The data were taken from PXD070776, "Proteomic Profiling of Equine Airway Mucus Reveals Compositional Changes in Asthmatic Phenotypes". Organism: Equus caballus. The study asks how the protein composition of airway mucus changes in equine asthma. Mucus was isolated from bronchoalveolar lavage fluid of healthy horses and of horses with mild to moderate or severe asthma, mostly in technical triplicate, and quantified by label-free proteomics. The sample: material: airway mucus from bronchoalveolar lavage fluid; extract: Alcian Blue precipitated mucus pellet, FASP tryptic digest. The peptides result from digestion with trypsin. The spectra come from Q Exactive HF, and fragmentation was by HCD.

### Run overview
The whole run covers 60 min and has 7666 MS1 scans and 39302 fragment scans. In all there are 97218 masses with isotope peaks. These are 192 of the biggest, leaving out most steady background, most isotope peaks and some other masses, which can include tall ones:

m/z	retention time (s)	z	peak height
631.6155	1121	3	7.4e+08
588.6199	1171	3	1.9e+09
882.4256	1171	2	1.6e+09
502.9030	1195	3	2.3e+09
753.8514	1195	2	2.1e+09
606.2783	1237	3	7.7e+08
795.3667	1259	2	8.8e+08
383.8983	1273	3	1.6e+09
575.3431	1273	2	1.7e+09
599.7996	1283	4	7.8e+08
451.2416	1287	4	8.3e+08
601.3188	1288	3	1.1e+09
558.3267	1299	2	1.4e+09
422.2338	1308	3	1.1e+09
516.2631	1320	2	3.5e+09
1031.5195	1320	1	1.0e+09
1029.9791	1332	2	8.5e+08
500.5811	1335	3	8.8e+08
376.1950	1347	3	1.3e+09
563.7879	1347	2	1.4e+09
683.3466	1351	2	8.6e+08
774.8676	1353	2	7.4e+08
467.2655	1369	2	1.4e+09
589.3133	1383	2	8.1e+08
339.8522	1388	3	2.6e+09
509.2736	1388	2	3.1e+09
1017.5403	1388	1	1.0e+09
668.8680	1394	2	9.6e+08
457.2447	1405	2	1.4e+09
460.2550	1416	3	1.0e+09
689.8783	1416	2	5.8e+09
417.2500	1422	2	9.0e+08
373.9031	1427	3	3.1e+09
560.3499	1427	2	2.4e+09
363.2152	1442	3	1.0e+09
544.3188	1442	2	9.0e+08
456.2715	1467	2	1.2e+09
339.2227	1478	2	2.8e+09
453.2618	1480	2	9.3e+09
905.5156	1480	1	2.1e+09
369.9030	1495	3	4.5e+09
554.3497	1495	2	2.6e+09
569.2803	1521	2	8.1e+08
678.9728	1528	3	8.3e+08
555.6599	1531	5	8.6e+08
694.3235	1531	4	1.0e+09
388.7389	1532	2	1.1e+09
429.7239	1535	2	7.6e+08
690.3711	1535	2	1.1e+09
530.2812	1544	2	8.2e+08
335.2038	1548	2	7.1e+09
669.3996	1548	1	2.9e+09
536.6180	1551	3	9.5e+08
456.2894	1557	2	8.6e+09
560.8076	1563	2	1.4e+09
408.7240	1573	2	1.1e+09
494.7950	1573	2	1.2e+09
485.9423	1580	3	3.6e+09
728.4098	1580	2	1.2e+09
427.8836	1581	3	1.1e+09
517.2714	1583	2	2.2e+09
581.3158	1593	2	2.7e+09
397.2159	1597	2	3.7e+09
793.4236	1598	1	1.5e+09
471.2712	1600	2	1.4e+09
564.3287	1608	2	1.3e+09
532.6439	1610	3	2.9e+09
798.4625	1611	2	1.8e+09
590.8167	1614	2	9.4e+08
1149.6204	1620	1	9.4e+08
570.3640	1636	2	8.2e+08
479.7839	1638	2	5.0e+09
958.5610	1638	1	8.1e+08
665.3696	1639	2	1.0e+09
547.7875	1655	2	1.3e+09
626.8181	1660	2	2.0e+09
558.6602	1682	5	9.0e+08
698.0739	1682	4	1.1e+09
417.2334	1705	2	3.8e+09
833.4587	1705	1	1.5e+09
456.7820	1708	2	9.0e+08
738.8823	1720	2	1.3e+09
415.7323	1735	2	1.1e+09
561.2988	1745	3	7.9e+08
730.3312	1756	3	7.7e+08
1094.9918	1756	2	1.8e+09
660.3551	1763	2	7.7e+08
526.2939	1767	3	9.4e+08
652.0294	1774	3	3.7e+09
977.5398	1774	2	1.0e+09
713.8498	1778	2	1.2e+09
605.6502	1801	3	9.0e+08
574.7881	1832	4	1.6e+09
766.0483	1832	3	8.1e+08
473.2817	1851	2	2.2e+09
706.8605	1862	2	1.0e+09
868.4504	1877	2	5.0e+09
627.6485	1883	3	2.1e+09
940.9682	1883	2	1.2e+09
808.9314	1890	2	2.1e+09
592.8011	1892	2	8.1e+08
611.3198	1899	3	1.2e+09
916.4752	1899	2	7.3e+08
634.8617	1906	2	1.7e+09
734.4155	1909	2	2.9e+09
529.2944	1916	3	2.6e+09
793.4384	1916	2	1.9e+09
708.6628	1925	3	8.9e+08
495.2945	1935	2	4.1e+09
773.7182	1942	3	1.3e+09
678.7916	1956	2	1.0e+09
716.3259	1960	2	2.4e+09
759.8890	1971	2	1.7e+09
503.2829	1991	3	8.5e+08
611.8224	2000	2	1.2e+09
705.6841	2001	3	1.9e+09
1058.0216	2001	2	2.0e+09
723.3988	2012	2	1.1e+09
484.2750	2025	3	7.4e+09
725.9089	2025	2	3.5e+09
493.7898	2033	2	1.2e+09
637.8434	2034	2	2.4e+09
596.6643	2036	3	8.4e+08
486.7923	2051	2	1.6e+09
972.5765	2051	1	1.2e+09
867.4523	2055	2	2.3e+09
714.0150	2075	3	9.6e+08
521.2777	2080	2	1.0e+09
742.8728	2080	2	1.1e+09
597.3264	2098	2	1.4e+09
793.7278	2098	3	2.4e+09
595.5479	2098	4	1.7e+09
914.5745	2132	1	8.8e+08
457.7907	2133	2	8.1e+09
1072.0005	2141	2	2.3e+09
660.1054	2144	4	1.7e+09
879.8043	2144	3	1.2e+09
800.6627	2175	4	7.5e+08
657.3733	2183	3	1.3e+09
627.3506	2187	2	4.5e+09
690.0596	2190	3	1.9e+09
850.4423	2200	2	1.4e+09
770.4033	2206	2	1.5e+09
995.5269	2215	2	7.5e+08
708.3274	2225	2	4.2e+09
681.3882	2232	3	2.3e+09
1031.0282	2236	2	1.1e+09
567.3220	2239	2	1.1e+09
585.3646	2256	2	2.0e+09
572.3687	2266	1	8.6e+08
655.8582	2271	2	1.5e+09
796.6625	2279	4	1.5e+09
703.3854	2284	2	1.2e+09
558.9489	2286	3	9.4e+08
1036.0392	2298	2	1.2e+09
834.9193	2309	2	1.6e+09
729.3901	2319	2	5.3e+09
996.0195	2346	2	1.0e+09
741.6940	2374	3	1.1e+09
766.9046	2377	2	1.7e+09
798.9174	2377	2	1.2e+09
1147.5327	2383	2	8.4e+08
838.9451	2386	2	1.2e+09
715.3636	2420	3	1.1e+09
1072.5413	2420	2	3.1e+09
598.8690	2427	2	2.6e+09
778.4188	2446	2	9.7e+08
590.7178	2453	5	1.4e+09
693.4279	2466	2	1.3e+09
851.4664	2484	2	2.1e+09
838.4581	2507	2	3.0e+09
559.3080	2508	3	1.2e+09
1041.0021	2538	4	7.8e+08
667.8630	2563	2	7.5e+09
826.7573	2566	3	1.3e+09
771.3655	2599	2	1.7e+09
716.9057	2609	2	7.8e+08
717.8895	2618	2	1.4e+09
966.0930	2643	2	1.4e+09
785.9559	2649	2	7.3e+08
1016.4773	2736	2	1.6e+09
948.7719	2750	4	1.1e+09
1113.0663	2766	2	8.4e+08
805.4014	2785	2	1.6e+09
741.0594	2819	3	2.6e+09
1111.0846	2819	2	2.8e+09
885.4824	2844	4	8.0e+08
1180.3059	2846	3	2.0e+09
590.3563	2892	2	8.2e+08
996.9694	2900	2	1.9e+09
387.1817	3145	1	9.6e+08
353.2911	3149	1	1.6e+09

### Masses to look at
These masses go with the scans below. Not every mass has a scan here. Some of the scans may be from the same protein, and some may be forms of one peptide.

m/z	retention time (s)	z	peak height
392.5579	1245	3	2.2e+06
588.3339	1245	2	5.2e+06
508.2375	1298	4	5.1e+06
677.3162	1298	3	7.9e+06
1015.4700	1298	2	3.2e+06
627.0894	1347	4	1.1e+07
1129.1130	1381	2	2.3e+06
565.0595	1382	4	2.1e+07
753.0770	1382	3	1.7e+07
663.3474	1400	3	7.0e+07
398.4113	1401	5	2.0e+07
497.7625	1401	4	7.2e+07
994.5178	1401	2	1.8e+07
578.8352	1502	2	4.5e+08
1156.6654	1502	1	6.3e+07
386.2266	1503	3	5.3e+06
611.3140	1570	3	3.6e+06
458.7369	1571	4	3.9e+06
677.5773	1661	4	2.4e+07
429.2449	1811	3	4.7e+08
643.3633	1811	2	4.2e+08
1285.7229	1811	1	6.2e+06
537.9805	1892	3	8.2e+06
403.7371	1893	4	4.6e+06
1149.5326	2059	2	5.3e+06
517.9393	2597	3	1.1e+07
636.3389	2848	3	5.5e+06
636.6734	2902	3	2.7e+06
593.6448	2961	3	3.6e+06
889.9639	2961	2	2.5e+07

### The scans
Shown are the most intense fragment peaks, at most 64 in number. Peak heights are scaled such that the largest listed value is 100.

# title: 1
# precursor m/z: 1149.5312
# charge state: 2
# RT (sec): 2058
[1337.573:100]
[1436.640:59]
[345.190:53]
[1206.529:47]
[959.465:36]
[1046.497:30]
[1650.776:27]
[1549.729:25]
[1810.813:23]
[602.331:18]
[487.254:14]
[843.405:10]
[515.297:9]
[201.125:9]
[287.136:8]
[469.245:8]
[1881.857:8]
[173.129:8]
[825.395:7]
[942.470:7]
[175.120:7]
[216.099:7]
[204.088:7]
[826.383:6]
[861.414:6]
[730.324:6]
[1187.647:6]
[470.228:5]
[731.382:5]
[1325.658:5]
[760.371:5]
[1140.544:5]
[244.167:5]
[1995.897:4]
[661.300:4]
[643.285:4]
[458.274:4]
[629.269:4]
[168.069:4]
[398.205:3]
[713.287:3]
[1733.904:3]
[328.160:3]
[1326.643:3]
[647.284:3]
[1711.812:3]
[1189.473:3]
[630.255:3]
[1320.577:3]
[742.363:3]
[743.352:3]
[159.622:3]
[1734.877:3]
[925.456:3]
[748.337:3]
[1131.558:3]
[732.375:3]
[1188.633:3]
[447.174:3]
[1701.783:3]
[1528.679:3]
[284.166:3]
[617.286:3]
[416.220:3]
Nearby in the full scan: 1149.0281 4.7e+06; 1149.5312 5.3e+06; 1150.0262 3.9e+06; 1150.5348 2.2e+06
Identified fragments: y(1) (175.120); y(3) (345.190); y(4) (458.274); y(5) (515.297); y(6) (602.331); y(7) (731.382); y(9) (959.465); y(10) (1046.497); y(11) (1206.529); y(12) (1337.573); y(13) (1436.640); y(14) (1549.729); y(15) (1650.776); y(16) (1810.813); y(17) (1881.857); y(18) (1995.897); b(2) (201.125); b(4) (416.220); b(5) (487.254); b(6) (647.284); b(7) (748.337); b(8) (861.414); y(3)-NH3 (328.160); b(3)-H2O (284.166); b(4)-H2O (398.205); b(5)-H2O (469.245); b(5)-NH3 (470.228); b(6)-H2O (629.269); b(6)-NH3 (630.255); b(7)-H2O (730.324); b(8)-H2O (843.405); b(9)-H2O (942.470); b(12)-H2O (1320.577); a(2) (173.129); TN internal (216.099); TNA internal (287.136)
Candidate: TVTNAC(+57.02)TLVMC(+57.02)SPMESGLP(+15.99)GR picked at isotope +1, probability 99%
From: Surfactant protein D (SFTPD, A0A9L0SW71)

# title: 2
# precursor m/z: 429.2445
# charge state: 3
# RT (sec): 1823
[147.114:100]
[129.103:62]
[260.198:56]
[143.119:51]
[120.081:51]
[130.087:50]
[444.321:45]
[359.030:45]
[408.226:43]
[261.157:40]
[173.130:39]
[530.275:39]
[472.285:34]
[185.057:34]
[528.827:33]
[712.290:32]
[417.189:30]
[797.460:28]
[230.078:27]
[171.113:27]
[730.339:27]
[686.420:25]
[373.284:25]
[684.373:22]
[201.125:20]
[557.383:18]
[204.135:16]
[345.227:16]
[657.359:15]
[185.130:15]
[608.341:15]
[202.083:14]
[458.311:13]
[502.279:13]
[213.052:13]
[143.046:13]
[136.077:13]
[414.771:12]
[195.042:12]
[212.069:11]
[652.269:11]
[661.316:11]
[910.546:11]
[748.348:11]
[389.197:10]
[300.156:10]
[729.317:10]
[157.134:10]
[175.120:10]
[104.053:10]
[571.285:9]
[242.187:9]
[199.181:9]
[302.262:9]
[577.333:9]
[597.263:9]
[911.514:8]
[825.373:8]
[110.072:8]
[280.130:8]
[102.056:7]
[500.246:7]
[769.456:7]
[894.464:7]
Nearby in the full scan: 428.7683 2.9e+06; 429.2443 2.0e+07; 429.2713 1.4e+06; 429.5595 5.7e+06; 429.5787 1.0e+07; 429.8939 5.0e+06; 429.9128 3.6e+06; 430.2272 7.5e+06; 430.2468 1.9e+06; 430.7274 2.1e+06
Identified fragments: y(1) (147.114); y(2) (260.198); y(3) (373.284); y(4) (444.321); y(7)(2+) (414.771); y(8)(2+) (472.285); y(9)(2+) (528.827); b(2) (230.078); b(6) (729.317); y(1)-H2O (129.103); y(1)-NH3 (130.087); y(2)-H2O (242.187); y(10)-NH3(2+) (577.333); b(2)-H2O (212.069); b(2)-NH3 (213.052); b(5)-NH3 (597.263); b(6)-NH3 (712.290); b(7)-NH3 (825.373); a(2) (202.083); DIA internal (300.156); LDRD internal (500.246)
Candidate: DNLDRDIALLK, probability 99%
From: Prothrombin (F2, F7BFJ1)

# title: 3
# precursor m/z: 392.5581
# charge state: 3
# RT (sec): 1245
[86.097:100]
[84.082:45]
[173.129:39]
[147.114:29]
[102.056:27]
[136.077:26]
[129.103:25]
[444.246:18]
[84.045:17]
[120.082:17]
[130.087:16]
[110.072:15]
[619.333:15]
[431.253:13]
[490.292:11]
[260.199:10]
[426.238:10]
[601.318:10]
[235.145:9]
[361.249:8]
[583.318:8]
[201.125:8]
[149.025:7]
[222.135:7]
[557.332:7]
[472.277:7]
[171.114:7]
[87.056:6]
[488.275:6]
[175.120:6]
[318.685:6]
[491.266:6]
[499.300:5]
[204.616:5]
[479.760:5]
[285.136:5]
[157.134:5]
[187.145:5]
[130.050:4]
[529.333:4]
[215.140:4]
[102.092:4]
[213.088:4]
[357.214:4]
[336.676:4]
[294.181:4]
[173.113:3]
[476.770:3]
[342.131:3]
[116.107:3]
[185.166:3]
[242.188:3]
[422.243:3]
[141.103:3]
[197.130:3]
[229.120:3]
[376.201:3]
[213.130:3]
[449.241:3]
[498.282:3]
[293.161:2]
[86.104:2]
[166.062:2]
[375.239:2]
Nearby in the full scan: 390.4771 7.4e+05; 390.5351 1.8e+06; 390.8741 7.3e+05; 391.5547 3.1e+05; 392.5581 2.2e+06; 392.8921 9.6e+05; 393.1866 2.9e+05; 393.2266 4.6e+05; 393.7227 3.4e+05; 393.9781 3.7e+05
Identified fragments: y(1) (147.114); y(2) (260.199); y(3) (361.249); y(4) (490.292); y(5) (619.333); b(3) (357.214); b(4) (444.246); b(5) (557.332); y(1)-H2O (129.103); y(1)-NH3 (130.087); y(2)-H2O (242.188); y(4)-H2O (472.277); y(5)-H2O (601.318); b(4)-H2O (426.238); immonium E-H2O (84.045); immonium K-NH3 (84.082); immonium L/I (86.097); immonium E (102.056)
Candidate: KVESLEETLK, probability 99%
From: Prostaglandin reductase 1 (PTGR1, A0A9L0S2F1)

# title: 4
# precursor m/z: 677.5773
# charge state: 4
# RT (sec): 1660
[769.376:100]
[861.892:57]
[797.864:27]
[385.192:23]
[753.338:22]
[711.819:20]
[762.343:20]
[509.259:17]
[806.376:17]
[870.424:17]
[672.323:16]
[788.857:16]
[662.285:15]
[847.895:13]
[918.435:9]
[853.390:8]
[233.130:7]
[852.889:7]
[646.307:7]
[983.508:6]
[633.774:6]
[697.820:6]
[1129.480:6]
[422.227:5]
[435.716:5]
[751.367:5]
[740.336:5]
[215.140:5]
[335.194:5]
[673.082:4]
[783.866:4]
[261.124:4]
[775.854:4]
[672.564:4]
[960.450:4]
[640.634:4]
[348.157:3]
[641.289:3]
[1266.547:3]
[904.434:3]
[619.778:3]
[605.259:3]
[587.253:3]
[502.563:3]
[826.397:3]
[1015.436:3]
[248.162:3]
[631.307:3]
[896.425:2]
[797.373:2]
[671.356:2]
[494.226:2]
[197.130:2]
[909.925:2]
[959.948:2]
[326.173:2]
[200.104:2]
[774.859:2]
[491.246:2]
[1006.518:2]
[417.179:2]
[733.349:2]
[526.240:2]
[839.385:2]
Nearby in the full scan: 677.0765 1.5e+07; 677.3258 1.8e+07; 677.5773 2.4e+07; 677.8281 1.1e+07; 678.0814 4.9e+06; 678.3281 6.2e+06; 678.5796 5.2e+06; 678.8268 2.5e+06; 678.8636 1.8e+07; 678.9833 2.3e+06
Identified fragments: y(2) (248.162); y(3) (335.194); y(4) (422.227); y(5) (509.259); y(6) (672.323); y(7) (769.376); y(7)(2+) (385.192); y(8) (870.424); y(8)(2+) (435.716); y(9) (983.508); y(5)-H2O (491.246); y(7)-H2O (751.367); y(8)-NH3 (853.390); b(8)-H2O (896.425); p-H2O(4+) (673.082); PYS internal (348.157)
Candidate: REECSIPVCGGHGVTAQLTPYSSSTK, probability 90%
From: Prothrombin (F2, F7BFJ1)

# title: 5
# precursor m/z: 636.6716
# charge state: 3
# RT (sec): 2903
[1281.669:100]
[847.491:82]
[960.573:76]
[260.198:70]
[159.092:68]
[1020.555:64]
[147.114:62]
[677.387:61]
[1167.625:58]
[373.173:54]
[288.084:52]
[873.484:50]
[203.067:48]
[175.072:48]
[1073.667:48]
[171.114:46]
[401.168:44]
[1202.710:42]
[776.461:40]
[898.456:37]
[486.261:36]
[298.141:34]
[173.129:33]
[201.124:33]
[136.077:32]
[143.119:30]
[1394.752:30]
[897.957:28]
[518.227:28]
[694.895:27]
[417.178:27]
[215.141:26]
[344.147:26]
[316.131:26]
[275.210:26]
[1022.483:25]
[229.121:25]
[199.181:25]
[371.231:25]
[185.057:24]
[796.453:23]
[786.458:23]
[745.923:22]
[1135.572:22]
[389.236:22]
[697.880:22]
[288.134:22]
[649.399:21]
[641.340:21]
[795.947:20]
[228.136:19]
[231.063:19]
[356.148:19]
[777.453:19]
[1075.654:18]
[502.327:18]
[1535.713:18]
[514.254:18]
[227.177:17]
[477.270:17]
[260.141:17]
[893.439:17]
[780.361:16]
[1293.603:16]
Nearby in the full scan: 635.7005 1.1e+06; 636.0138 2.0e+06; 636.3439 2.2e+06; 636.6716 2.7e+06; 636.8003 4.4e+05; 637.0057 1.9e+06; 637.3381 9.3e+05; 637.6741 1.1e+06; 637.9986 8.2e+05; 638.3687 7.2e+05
Identified fragments: y(1) (147.114); y(2) (260.198); y(4) (502.327); y(5) (649.399); y(6) (786.458); y(7) (873.484); y(8) (1020.555); y(9) (1167.625); y(10) (1281.669); y(10)(2+) (641.340); y(11) (1394.752); y(11)(2+) (697.880); y(15)(2+) (897.957); b(2) (171.114); b(4) (401.168); b(5) (514.254); y(3)-H2O (371.231); a(2) (143.119); a(4) (373.173); a(5) (486.261); GN(+0.98)D internal (288.084); N(+0.98)DL internal (344.147); y(15)(2+) iso1 (898.456)
Candidate: IGN(+0.98)DLLNFFSHFIELK, probability 95%
From: Apolipoprotein A-II (APOA2, P83704)

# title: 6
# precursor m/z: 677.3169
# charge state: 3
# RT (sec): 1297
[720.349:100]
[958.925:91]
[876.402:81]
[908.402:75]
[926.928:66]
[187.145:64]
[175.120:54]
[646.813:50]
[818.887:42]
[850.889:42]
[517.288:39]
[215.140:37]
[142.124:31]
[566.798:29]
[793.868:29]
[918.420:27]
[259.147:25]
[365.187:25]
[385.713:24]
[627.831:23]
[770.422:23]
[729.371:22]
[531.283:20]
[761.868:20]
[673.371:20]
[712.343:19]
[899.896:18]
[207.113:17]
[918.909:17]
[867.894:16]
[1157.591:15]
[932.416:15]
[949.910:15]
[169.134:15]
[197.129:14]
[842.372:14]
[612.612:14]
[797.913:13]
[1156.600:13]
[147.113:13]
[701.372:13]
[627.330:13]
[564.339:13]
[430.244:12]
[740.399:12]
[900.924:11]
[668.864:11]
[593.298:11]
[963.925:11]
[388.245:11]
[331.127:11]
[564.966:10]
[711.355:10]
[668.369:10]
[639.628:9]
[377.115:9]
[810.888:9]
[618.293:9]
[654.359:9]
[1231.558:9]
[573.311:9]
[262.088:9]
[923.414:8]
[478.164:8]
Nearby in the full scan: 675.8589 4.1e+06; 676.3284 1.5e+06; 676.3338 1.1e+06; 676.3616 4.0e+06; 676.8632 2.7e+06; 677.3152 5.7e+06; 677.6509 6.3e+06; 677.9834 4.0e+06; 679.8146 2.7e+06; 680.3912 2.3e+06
Identified fragments: y(1) (175.120); y(3) (388.245); y(4) (517.288); y(4)(2+) (259.147); y(6) (729.371); y(6)(2+) (365.187); y(9)(2+) (531.283); y(10)(2+) (566.798); y(11)(2+) (646.813); y(12)(2+) (720.349); y(13)(2+) (793.868); y(14)(2+) (850.889); y(15)(2+) (908.402); y(16)(2+) (958.925); b(2) (215.140); y(6)-H2O (711.355); y(6)-NH3 (712.343); y(13)-CH4SO(2+) (761.868); y(14)-CH4SO(2+) (818.887); y(14)-NH3(2+) (842.372); y(15)-CH4SO(2+) (876.402); y(15)-NH3(2+) (899.896); y(16)-CH4SO(2+) (926.928); b(2)-H2O (197.129); a(2) (187.145); NM(+15.99) internal (262.088); TDN internal (331.127); DNM(+15.99) internal (377.115); GFKP internal (430.244); TDNM(+15.99) internal (478.164)
Candidate: ITDNM(+15.99)FC(+57.02)AGFKPDEGRR, probability 99%
From: Prothrombin (F2, F7BFJ1)

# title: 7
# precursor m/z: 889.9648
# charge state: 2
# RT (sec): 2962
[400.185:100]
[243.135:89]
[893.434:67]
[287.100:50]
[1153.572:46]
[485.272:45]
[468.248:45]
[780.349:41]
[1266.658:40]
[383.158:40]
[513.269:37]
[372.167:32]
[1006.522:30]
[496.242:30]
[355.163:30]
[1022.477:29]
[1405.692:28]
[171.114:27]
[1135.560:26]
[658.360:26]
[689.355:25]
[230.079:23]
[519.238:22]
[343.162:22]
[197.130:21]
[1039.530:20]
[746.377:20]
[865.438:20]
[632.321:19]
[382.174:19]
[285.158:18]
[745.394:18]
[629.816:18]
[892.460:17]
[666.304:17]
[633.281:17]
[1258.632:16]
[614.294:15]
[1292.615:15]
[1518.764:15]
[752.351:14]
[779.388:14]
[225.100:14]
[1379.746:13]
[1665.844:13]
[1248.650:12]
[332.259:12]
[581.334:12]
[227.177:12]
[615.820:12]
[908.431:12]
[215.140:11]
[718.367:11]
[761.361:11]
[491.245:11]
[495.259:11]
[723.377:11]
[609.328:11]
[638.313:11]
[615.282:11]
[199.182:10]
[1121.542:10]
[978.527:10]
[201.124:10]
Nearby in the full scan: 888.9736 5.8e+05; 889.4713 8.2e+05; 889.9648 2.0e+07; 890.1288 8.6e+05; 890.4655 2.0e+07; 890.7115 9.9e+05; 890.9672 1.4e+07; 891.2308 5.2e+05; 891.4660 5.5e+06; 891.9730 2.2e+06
Identified fragments: y(5) (658.360); y(6) (745.394); y(7) (892.460); y(8) (1039.530); y(9) (1153.572); y(10) (1266.658); y(11) (1379.746); y(14) (1665.844); b(2) (171.114); b(3) (285.158); b(4) (400.185); b(5) (513.269); b(11) (1258.632); b(11)(2+) (629.816); b(12) (1405.692); b(13) (1518.764); y(2)-H2O (243.135); y(9)-H2O (1135.560); y(10)-H2O (1248.650); b(4)-H2O (382.174); b(4)-NH3 (383.158); b(5)-H2O (495.259); b(5)-NH3 (496.242); b(6)-NH3 (609.328); b(7)-NH3 (723.377); a(5) (485.272); LL-CO internal (199.182); SH internal (225.100); LL internal (227.177); ND internal (230.079); GND internal (287.100); NDL internal (343.162); FSH internal (372.167); FFSH internal (519.238)
Candidate: IGNDLLNFFSHFIEL, probability 99%
From: Apolipoprotein A-II (APOA2, P83704)

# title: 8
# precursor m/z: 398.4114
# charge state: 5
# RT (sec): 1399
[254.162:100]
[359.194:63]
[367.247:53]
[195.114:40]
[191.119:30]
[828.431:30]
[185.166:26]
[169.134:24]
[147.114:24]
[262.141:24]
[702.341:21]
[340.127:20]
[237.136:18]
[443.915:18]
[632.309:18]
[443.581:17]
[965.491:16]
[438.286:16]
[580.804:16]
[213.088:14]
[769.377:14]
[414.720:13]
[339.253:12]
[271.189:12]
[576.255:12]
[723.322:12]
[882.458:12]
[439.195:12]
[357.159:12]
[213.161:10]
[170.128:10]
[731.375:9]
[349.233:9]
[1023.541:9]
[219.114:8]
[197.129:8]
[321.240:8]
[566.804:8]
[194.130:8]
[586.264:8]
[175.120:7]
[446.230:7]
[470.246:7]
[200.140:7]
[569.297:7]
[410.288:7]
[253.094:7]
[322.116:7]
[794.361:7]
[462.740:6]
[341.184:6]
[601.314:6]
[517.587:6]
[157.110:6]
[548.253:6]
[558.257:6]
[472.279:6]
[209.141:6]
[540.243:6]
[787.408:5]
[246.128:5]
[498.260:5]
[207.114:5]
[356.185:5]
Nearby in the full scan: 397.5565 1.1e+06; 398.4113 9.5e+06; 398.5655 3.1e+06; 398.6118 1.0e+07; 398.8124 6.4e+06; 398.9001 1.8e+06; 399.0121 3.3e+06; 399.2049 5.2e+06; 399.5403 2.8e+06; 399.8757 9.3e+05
Identified fragments: y(1) (147.114); y(2) (262.141); y(3) (359.194); y(4) (472.279); y(5) (632.309); y(6) (731.375); y(7) (828.431); y(7)(2+) (414.720); y(8) (965.491); y(10)(2+) (601.314); y(12)(2+) (702.341); y(13)(3+) (517.587); b(2) (254.162); b(3) (367.247); b(4) (438.286); b(7) (787.408); b(8)(2+) (462.740); b(9) (1023.541); b(10)(2+) (580.804); y(3)-H2O (341.184); b(2)-NH3 (237.136); b(3)-H2O (349.233); b(3)-H2O(2+) (175.120); a(3) (339.253); a(4) (410.288); PV-CO internal (169.134); AF-CO internal (191.119); PV internal (197.129); PD internal (213.088); AF internal (219.114); DH internal (253.094); SDH-H2O internal (322.116); SDH internal (340.127); PVC(+57.02) internal (357.159); SDHV internal (439.195); PVC(+57.02)L internal (470.246)
Candidate: RPIAFSDHVHPVC(+57.02)LPDK, probability 99%
From: Prothrombin (F2, F7BFJ1)

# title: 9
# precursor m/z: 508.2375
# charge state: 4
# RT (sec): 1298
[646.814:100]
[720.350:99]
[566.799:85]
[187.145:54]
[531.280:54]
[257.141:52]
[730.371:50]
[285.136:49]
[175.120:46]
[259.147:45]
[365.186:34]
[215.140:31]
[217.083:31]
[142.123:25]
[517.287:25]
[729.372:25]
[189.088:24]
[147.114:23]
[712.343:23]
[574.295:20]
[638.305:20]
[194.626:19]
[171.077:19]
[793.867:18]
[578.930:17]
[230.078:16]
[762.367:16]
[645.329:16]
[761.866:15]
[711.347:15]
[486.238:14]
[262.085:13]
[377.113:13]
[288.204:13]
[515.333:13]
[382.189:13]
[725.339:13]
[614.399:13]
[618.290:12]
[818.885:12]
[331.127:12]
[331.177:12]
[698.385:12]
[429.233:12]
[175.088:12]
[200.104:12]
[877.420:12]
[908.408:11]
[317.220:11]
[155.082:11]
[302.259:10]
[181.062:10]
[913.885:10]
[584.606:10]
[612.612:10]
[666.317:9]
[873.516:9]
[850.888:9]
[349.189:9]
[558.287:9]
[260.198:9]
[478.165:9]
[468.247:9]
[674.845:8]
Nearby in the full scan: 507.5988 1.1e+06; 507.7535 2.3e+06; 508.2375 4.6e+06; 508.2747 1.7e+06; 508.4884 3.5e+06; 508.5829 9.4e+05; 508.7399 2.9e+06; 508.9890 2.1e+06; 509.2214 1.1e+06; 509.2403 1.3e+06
Same neutral mass as scan 6, at another charge and at about the same time. Recurring here: that scan's y(6)(2+), y(9)(2+), y(10)(2+), y(11)(2+), y(12)(2+), y(13)(2+), y(14)(2+) and y(15)(2+).
Identified fragments: y(1) (175.120); y(3)(2+) (194.626); y(4) (517.287); y(4)(2+) (259.147); y(6) (729.372); y(6)(2+) (365.186); y(7)(2+) (429.233); y(9)(2+) (531.280); y(10)(2+) (566.799); y(11)(2+) (646.814); y(12)(2+) (720.350); y(13)(2+) (793.867); y(14)(2+) (850.888); y(15)(2+) (908.408); b(2) (215.140); y(6)-NH3 (712.343); y(10)-NH3(2+) (558.287); y(11)-NH3(2+) (638.305); y(13)-CH4SO(2+) (761.866); y(14)-CH4SO(2+) (818.885); a(2) (187.145); TD-CO internal (189.088); TD internal (217.083); DN internal (230.078); NM(+15.99) internal (262.085); TDN internal (331.127); DNM(+15.99) internal (377.113); TDNM(+15.99) internal (478.165); y(13)-CH4SO(2+) iso1 (762.367)
Candidate: ITDNM(+15.99)FC(+57.02)AGFKPDEGRR, probability 99%
From: Prothrombin (F2, F7BFJ1)

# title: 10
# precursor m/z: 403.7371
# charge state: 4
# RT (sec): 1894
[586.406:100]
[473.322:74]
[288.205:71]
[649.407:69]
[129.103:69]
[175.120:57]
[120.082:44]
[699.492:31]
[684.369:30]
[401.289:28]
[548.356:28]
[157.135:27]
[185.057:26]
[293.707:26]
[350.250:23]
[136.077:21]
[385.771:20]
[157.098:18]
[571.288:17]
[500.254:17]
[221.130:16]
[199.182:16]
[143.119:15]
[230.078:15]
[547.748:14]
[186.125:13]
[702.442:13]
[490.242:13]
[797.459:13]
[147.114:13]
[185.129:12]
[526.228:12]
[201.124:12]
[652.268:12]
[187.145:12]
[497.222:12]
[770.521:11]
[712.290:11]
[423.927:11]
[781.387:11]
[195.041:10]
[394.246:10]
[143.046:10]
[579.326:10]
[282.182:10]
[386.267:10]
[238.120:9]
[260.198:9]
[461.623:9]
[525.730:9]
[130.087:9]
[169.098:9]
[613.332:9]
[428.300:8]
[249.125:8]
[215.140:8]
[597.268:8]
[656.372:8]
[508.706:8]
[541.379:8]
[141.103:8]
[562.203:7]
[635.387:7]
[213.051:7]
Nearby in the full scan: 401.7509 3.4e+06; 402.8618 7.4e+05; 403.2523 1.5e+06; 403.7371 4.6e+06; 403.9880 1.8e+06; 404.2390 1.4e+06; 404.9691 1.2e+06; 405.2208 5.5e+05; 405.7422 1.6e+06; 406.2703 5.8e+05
Relative to scan 2, this peptide measures about 326.21 Da heavier. Recurring here: scan 2's b(2). Moved by the same mass, divided by the ion's charge: scan 2's y(1) to 473.322 (y(3) here), y(2) to 586.406 (y(4) here), y(3) to 699.492 (y(5) here), y(8)(2+) to 635.387 (y(10)(2+) here).
Identified fragments: y(1) (175.120); y(2) (288.205); y(3) (473.322); y(4) (586.406); y(4)(2+) (293.707); y(5) (699.492); y(5)(2+) (350.250); y(6)(2+) (385.771); y(10)(2+) (635.387); y(10)(3+) (423.927); y(11)(3+) (461.623); b(2) (230.078); b(2)-NH3 (213.051); b(5)-NH3 (597.268); b(6)-NH3 (712.290)
Candidate: DNLDRDIALLK(+57.02)LR, probability 90%
From: Prothrombin (F2, F7BFJ1)

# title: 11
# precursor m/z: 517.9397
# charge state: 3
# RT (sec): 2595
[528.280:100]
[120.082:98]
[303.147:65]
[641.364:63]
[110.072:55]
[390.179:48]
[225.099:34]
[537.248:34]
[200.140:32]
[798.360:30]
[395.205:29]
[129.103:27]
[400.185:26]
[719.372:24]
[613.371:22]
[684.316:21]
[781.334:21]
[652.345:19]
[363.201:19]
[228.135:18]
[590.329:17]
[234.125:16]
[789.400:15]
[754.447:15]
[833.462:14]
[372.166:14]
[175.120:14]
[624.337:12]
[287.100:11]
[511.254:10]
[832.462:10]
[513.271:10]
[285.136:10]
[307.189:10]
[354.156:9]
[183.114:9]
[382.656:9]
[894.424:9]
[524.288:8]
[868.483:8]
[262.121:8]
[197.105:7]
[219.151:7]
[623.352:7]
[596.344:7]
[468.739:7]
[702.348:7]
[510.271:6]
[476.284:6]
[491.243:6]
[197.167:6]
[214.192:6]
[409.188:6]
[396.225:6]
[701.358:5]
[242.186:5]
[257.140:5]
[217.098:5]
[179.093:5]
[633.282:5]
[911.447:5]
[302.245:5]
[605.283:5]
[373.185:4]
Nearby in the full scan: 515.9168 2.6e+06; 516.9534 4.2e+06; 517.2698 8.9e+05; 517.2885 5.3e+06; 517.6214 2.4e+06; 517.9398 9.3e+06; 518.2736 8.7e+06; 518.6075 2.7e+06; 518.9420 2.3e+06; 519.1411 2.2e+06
Identified fragments: y(2) (303.147); y(3) (390.179); y(4) (537.248); y(5) (684.316); y(6) (798.360); y(7) (911.447); b(2) (242.186); b(5) (528.280); b(6) (641.364); b(7) (754.447); y(2)-H2O (285.136); y(3)-H2O (372.166); y(6)-NH3 (781.334); y(7)-NH3 (894.424); b(4)-NH3 (396.225); b(5)-H2O (510.271); b(5)-NH3 (511.254); b(6)-H2O (623.352); b(6)-NH3 (624.337); a(2) (214.192); a(6) (613.371); SH-CO internal (197.105); LN-CO internal (200.140); SH internal (225.099); LN internal (228.135); NF-CO internal (234.125); NF internal (262.121); GND internal (287.100); IGND internal (400.185); NFF internal (409.188); immonium H (110.072); immonium F (120.082)
Candidate: KIGNDLLNFFSHF, probability 99%
From: Apolipoprotein A-II (APOA2, P83704)

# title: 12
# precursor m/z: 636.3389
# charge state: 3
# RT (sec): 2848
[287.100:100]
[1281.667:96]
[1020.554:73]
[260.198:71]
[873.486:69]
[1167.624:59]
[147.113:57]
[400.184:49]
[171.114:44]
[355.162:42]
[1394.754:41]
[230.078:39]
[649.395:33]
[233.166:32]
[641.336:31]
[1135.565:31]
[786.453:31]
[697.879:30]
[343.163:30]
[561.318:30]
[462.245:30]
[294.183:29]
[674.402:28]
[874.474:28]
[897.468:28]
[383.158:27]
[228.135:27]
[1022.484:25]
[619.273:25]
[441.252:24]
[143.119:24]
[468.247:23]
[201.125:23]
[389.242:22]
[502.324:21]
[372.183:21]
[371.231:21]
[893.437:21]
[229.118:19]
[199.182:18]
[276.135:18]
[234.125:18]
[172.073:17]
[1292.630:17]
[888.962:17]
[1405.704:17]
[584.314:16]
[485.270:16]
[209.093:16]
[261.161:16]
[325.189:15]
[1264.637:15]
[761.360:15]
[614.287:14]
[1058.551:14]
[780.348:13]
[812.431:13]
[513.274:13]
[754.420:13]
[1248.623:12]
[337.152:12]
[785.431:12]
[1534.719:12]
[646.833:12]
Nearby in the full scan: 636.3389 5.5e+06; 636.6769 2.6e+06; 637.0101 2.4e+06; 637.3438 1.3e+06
Relative to scan 5, this peptide measures about 1.00 Da lighter. The peaks in common include that scan's y(6), y(7), y(8), y(9), y(10), y(10)(2+), y(11) and y(11)(2+). Moved by the same mass, divided by the ion's charge: scan 5's y(15)(2+) to 897.468.
Identified fragments: y(1) (147.113); y(2) (260.198); y(3) (389.242); y(4) (502.324); y(5) (649.395); y(6) (786.453); y(7) (873.486); y(8) (1020.554); y(9) (1167.624); y(9)(2+) (584.314); y(10) (1281.667); y(10)(2+) (641.336); y(11) (1394.754); y(11)(2+) (697.879); y(12)(2+) (754.420); y(15)(2+) (897.468); b(2) (171.114); b(4) (400.184); b(5) (513.274); b(12) (1405.704); y(3)-H2O (371.231); y(10)-NH3 (1264.637); y(15)-NH3(2+) (888.962); b(4)-NH3 (383.158); a(2) (143.119); a(5) (485.270); GN internal (172.073); DL-CO internal (201.125); LN internal (228.135); DL internal (229.118); ND internal (230.078); FI-CO internal (233.166); FI internal (261.161); GND internal (287.100); NDL internal (343.163)
Candidate: IGNDLLNFFSHFIELK, probability 90%
From: Apolipoprotein A-II (APOA2, P83704)

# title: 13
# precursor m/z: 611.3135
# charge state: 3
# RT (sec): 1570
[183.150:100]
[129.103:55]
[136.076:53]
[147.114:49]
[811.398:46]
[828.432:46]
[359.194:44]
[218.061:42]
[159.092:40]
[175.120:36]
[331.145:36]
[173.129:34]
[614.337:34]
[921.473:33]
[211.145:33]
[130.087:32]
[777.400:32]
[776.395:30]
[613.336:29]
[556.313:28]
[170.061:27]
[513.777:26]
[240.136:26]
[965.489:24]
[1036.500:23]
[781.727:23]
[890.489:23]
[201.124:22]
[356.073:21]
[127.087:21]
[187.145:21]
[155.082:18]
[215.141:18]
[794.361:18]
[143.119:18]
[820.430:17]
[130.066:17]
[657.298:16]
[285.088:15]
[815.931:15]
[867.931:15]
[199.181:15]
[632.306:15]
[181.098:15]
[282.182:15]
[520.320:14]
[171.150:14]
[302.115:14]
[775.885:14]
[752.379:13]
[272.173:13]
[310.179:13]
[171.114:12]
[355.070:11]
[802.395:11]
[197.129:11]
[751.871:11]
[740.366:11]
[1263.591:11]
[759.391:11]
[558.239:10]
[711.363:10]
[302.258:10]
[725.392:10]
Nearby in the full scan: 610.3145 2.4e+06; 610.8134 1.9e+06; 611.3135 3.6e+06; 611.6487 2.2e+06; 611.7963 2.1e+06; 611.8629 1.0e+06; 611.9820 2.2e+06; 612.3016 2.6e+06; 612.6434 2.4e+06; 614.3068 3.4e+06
Relative to scan 8, this peptide measures about 156.10 Da lighter. Shared peaks include that scan's y(1), y(3), y(5), y(7) and y(8). Shifted by that mass: that scan's b(3) to 211.145 (b(2) here), b(4) to 282.182 (b(3) here).
Identified fragments: y(1) (147.114); y(3) (359.194); y(5) (632.306); y(7) (828.432); y(8) (965.489); y(13)(2+) (775.885); y(14)(2+) (811.398); b(2) (211.145); b(3) (282.182); y(1)-H2O (129.103); y(1)-NH3 (130.087); y(14)-H2O(2+) (802.395); a(2) (183.150)
Candidate: PIAFSDHVHPVC(+57.02)LPDK, probability 99%
From: Prothrombin (F2, F7BFJ1)

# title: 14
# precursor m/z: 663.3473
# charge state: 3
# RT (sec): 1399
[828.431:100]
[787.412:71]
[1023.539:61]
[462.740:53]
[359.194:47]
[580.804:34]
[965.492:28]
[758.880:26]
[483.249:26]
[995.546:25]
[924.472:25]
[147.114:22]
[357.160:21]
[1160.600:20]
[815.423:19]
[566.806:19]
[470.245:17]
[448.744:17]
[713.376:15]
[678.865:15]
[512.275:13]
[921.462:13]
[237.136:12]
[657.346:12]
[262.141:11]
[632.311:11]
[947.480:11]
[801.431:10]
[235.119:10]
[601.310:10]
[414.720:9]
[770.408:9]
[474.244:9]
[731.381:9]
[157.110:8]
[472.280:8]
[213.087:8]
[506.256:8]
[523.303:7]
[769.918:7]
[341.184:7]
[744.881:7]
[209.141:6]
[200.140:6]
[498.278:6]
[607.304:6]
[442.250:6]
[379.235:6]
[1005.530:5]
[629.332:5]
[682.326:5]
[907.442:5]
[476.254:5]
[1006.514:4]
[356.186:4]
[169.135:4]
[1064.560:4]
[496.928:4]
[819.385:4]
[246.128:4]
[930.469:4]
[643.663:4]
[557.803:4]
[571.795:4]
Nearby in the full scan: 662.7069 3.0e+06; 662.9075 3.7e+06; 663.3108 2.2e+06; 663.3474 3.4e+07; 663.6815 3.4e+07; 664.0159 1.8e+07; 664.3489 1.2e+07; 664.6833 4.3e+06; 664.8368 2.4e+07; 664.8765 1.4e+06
Same neutral mass as scan 8, at another charge and at about the same time. Recurring here: scan 8's y(3), y(4), y(5), y(6), y(7), y(7)(2+), y(8) and y(10)(2+).
Identified fragments: y(1) (147.114); y(2) (262.141); y(3) (359.194); y(4) (472.280); y(5) (632.311); y(6) (731.381); y(7) (828.431); y(7)(2+) (414.720); y(8) (965.492); y(8)(2+) (483.249); y(9) (1064.560); y(10)(2+) (601.310); b(7) (787.412); b(8) (924.472); b(8)(2+) (462.740); b(9) (1023.539); b(9)(2+) (512.275); b(10) (1160.600); b(10)(2+) (580.804); b(11)(2+) (629.332); b(12)(2+) (678.865); b(13)(2+) (758.880); b(14)(2+) (815.423); b(16)(2+) (921.462); y(3)-H2O (341.184); y(8)-H2O (947.480); y(8)-H2O(2+) (474.244); b(2)-NH3 (237.136); b(8)-NH3 (907.442); b(9)-H2O (1005.530); b(9)-NH3 (1006.514); b(10)-H2O(2+) (571.795); a(9) (995.546); p-H2O(3+) (657.346); PD internal (213.087); HP internal (235.119); PVC(+57.02) internal (357.160); PVC(+57.02)L internal (470.245); PVC(+57.02)LPD internal (682.326)
Candidate: RPIAFSDHVHPVC(+57.02)LPDK, probability 99%
From: Prothrombin (F2, F7BFJ1)

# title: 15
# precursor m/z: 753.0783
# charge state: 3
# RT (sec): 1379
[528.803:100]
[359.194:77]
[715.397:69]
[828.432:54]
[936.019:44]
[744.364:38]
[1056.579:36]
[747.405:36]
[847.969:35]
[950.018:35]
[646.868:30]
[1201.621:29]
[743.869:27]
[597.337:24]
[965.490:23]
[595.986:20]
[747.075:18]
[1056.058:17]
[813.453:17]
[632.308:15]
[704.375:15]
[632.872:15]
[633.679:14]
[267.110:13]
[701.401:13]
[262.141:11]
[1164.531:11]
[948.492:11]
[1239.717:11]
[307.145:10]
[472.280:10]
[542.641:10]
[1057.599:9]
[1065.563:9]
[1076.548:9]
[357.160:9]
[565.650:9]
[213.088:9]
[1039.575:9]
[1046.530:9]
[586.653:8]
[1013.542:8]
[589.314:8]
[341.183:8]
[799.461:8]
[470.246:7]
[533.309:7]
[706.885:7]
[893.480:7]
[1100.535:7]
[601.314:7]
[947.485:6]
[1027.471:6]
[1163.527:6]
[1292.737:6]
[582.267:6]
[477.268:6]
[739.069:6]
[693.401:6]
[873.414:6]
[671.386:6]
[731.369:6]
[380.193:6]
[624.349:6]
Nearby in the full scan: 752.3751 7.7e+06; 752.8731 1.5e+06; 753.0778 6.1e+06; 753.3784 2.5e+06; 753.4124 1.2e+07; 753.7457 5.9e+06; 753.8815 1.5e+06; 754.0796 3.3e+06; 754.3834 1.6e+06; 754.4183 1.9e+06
Relative to scan 8, this peptide measures about 269.19 Da heavier. The peaks in common include scan 8's y(2), y(3), y(4), y(5), y(7), y(8) and y(10)(2+). Shifted by that mass, divided by the ion's charge: that scan's b(8)(2+) to 597.337 (b(10)(2+) here), b(9) to 1292.737 (b(11) here), b(10)(2+) to 715.397 (b(12)(2+) here).
Identified fragments: y(2) (262.141); y(3) (359.194); y(4) (472.280); y(5) (632.308); y(7) (828.432); y(8) (965.490); y(10) (1201.621); y(10)(2+) (601.314); b(9)(2+) (528.803); b(10)(2+) (597.337); b(11) (1292.737); b(11)(2+) (646.868); b(12)(2+) (715.397); b(14)(2+) (813.453); b(15)(2+) (893.480); b(16)(2+) (950.018); b(18)(2+) (1056.058); y(3)-H2O (341.183); y(8)-H2O (947.485); b(9)-NH3 (1039.575); b(12)-NH3(2+) (706.885); p-H2O(3+) (747.075); p-NH3(3+) (747.405); PD internal (213.088); PVC(+57.02) internal (357.160); PVC(+57.02)L internal (470.246)
Candidate: LRRPIAFSDHVHPVC(+57.02)LPDK, probability 99%
From: Prothrombin (F2, F7BFJ1)

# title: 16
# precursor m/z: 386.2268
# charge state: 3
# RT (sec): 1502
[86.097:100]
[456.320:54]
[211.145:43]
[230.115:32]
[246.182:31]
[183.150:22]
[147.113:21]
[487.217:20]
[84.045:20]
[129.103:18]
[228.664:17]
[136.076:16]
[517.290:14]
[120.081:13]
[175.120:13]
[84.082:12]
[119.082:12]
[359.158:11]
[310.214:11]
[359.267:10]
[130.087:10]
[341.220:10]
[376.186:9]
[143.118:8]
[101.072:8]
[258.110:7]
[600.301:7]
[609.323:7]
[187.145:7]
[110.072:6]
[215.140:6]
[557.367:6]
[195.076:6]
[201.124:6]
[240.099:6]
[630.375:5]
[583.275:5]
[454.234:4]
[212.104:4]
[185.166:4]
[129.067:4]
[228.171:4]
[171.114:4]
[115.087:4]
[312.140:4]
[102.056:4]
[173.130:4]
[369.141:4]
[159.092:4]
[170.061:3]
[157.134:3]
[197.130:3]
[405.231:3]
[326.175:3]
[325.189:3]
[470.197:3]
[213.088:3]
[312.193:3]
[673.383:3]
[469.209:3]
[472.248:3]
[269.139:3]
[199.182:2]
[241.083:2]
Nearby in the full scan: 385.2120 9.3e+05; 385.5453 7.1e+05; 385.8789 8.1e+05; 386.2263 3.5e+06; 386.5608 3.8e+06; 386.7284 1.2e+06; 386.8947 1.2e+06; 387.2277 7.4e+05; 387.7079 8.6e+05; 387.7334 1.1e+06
Identified fragments: y(1) (147.113); y(2) (246.182); y(3) (359.267); y(4) (456.320); y(4)(2+) (228.664); y(5) (557.367); b(2) (230.115); b(3) (359.158); b(4) (487.217); b(5) (600.301); y(1)-H2O (129.103); y(1)-NH3 (130.087); y(2)-H2O (228.171); b(2)-H2O (212.104); b(2)-NH3 (213.088); b(4)-H2O (469.209); b(5)-NH3 (583.275); PL-CO internal (183.150); LT-CO internal (187.145); LT-H2O internal (197.130); PL internal (211.145); LT internal (215.140); QE-H2O internal (240.099); QE internal (258.110); PLV internal (310.214); LTP internal (312.193); immonium E-H2O (84.045); immonium K-NH3 (84.082); immonium L/I (86.097); immonium Q (101.072); immonium E (102.056)
Candidate: TQEQLTPLVK, probability 99%
From: Apolipoprotein A-II (APOA2, P83704)

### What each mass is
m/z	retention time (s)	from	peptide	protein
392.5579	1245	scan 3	KVESLEETLK	PTGR1
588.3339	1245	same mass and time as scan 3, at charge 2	KVESLEETLK	PTGR1
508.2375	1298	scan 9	ITDNM(+15.99)FC(+57.02)AGFKPDEGRR	Prothrombin (F7BFJ1)
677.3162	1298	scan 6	ITDNM(+15.99)FC(+57.02)AGFKPDEGRR	Prothrombin (F7BFJ1)
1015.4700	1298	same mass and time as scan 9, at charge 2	ITDNM(+15.99)FC(+57.02)AGFKPDEGRR	Prothrombin (F7BFJ1)
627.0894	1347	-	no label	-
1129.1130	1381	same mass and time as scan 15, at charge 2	LRRPIAFSDHVHPVC(+57.02)LPDK	Prothrombin (F7BFJ1)
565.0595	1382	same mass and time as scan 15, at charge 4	LRRPIAFSDHVHPVC(+57.02)LPDK	Prothrombin (F7BFJ1)
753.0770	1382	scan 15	LRRPIAFSDHVHPVC(+57.02)LPDK	Prothrombin (F7BFJ1)
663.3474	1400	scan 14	RPIAFSDHVHPVC(+57.02)LPDK	Prothrombin (F7BFJ1)
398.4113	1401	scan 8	RPIAFSDHVHPVC(+57.02)LPDK	Prothrombin (F7BFJ1)
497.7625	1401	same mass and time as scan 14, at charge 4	RPIAFSDHVHPVC(+57.02)LPDK	Prothrombin (F7BFJ1)
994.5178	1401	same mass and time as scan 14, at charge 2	RPIAFSDHVHPVC(+57.02)LPDK	Prothrombin (F7BFJ1)
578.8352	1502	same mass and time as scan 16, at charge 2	TQEQLTPLVK	APOA2
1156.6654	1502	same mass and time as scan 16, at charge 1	TQEQLTPLVK	APOA2
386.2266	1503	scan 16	TQEQLTPLVK	APOA2
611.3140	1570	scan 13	PIAFSDHVHPVC(+57.02)LPDK	Prothrombin (F7BFJ1)
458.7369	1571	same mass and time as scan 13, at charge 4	PIAFSDHVHPVC(+57.02)LPDK	Prothrombin (F7BFJ1)
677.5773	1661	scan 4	REECSIPVCGGHGVTAQLTPYSSSTK	Prothrombin (F7BFJ1)
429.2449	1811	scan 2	DNLDRDIALLK	Prothrombin (F7BFJ1)
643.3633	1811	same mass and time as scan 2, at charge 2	DNLDRDIALLK	Prothrombin (F7BFJ1)
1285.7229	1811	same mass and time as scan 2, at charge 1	DNLDRDIALLK	Prothrombin (F7BFJ1)
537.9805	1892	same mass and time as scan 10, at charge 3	DNLDRDIALLK(+57.02)LR	Prothrombin (F7BFJ1)
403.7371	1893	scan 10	DNLDRDIALLK(+57.02)LR	Prothrombin (F7BFJ1)
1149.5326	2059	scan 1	TVTNAC(+57.02)TLVMC(+57.02)SPMESGLP(+15.99)GR picked at isotope +1	SFTPD
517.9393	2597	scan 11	KIGNDLLNFFSHF	APOA2
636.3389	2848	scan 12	IGNDLLNFFSHFIELK	APOA2
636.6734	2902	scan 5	IGN(+0.98)DLLNFFSHFIELK	APOA2
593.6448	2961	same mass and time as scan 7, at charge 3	IGNDLLNFFSHFIEL	APOA2
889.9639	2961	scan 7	IGNDLLNFFSHFIEL	APOA2

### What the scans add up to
- Scans 2, 4, 6, 8, 9, 10, 13, 14 and 15: 7 peptides of Prothrombin (F2, F7BFJ1). These scans cover residues 179-204, 457-486 and 544-560 of its 622 residues.
- Scans 5, 7, 11, 12 and 16: 4 peptides of Apolipoprotein A-II (APOA2, P83704). These scans cover residues 45-71 of its 76 residues.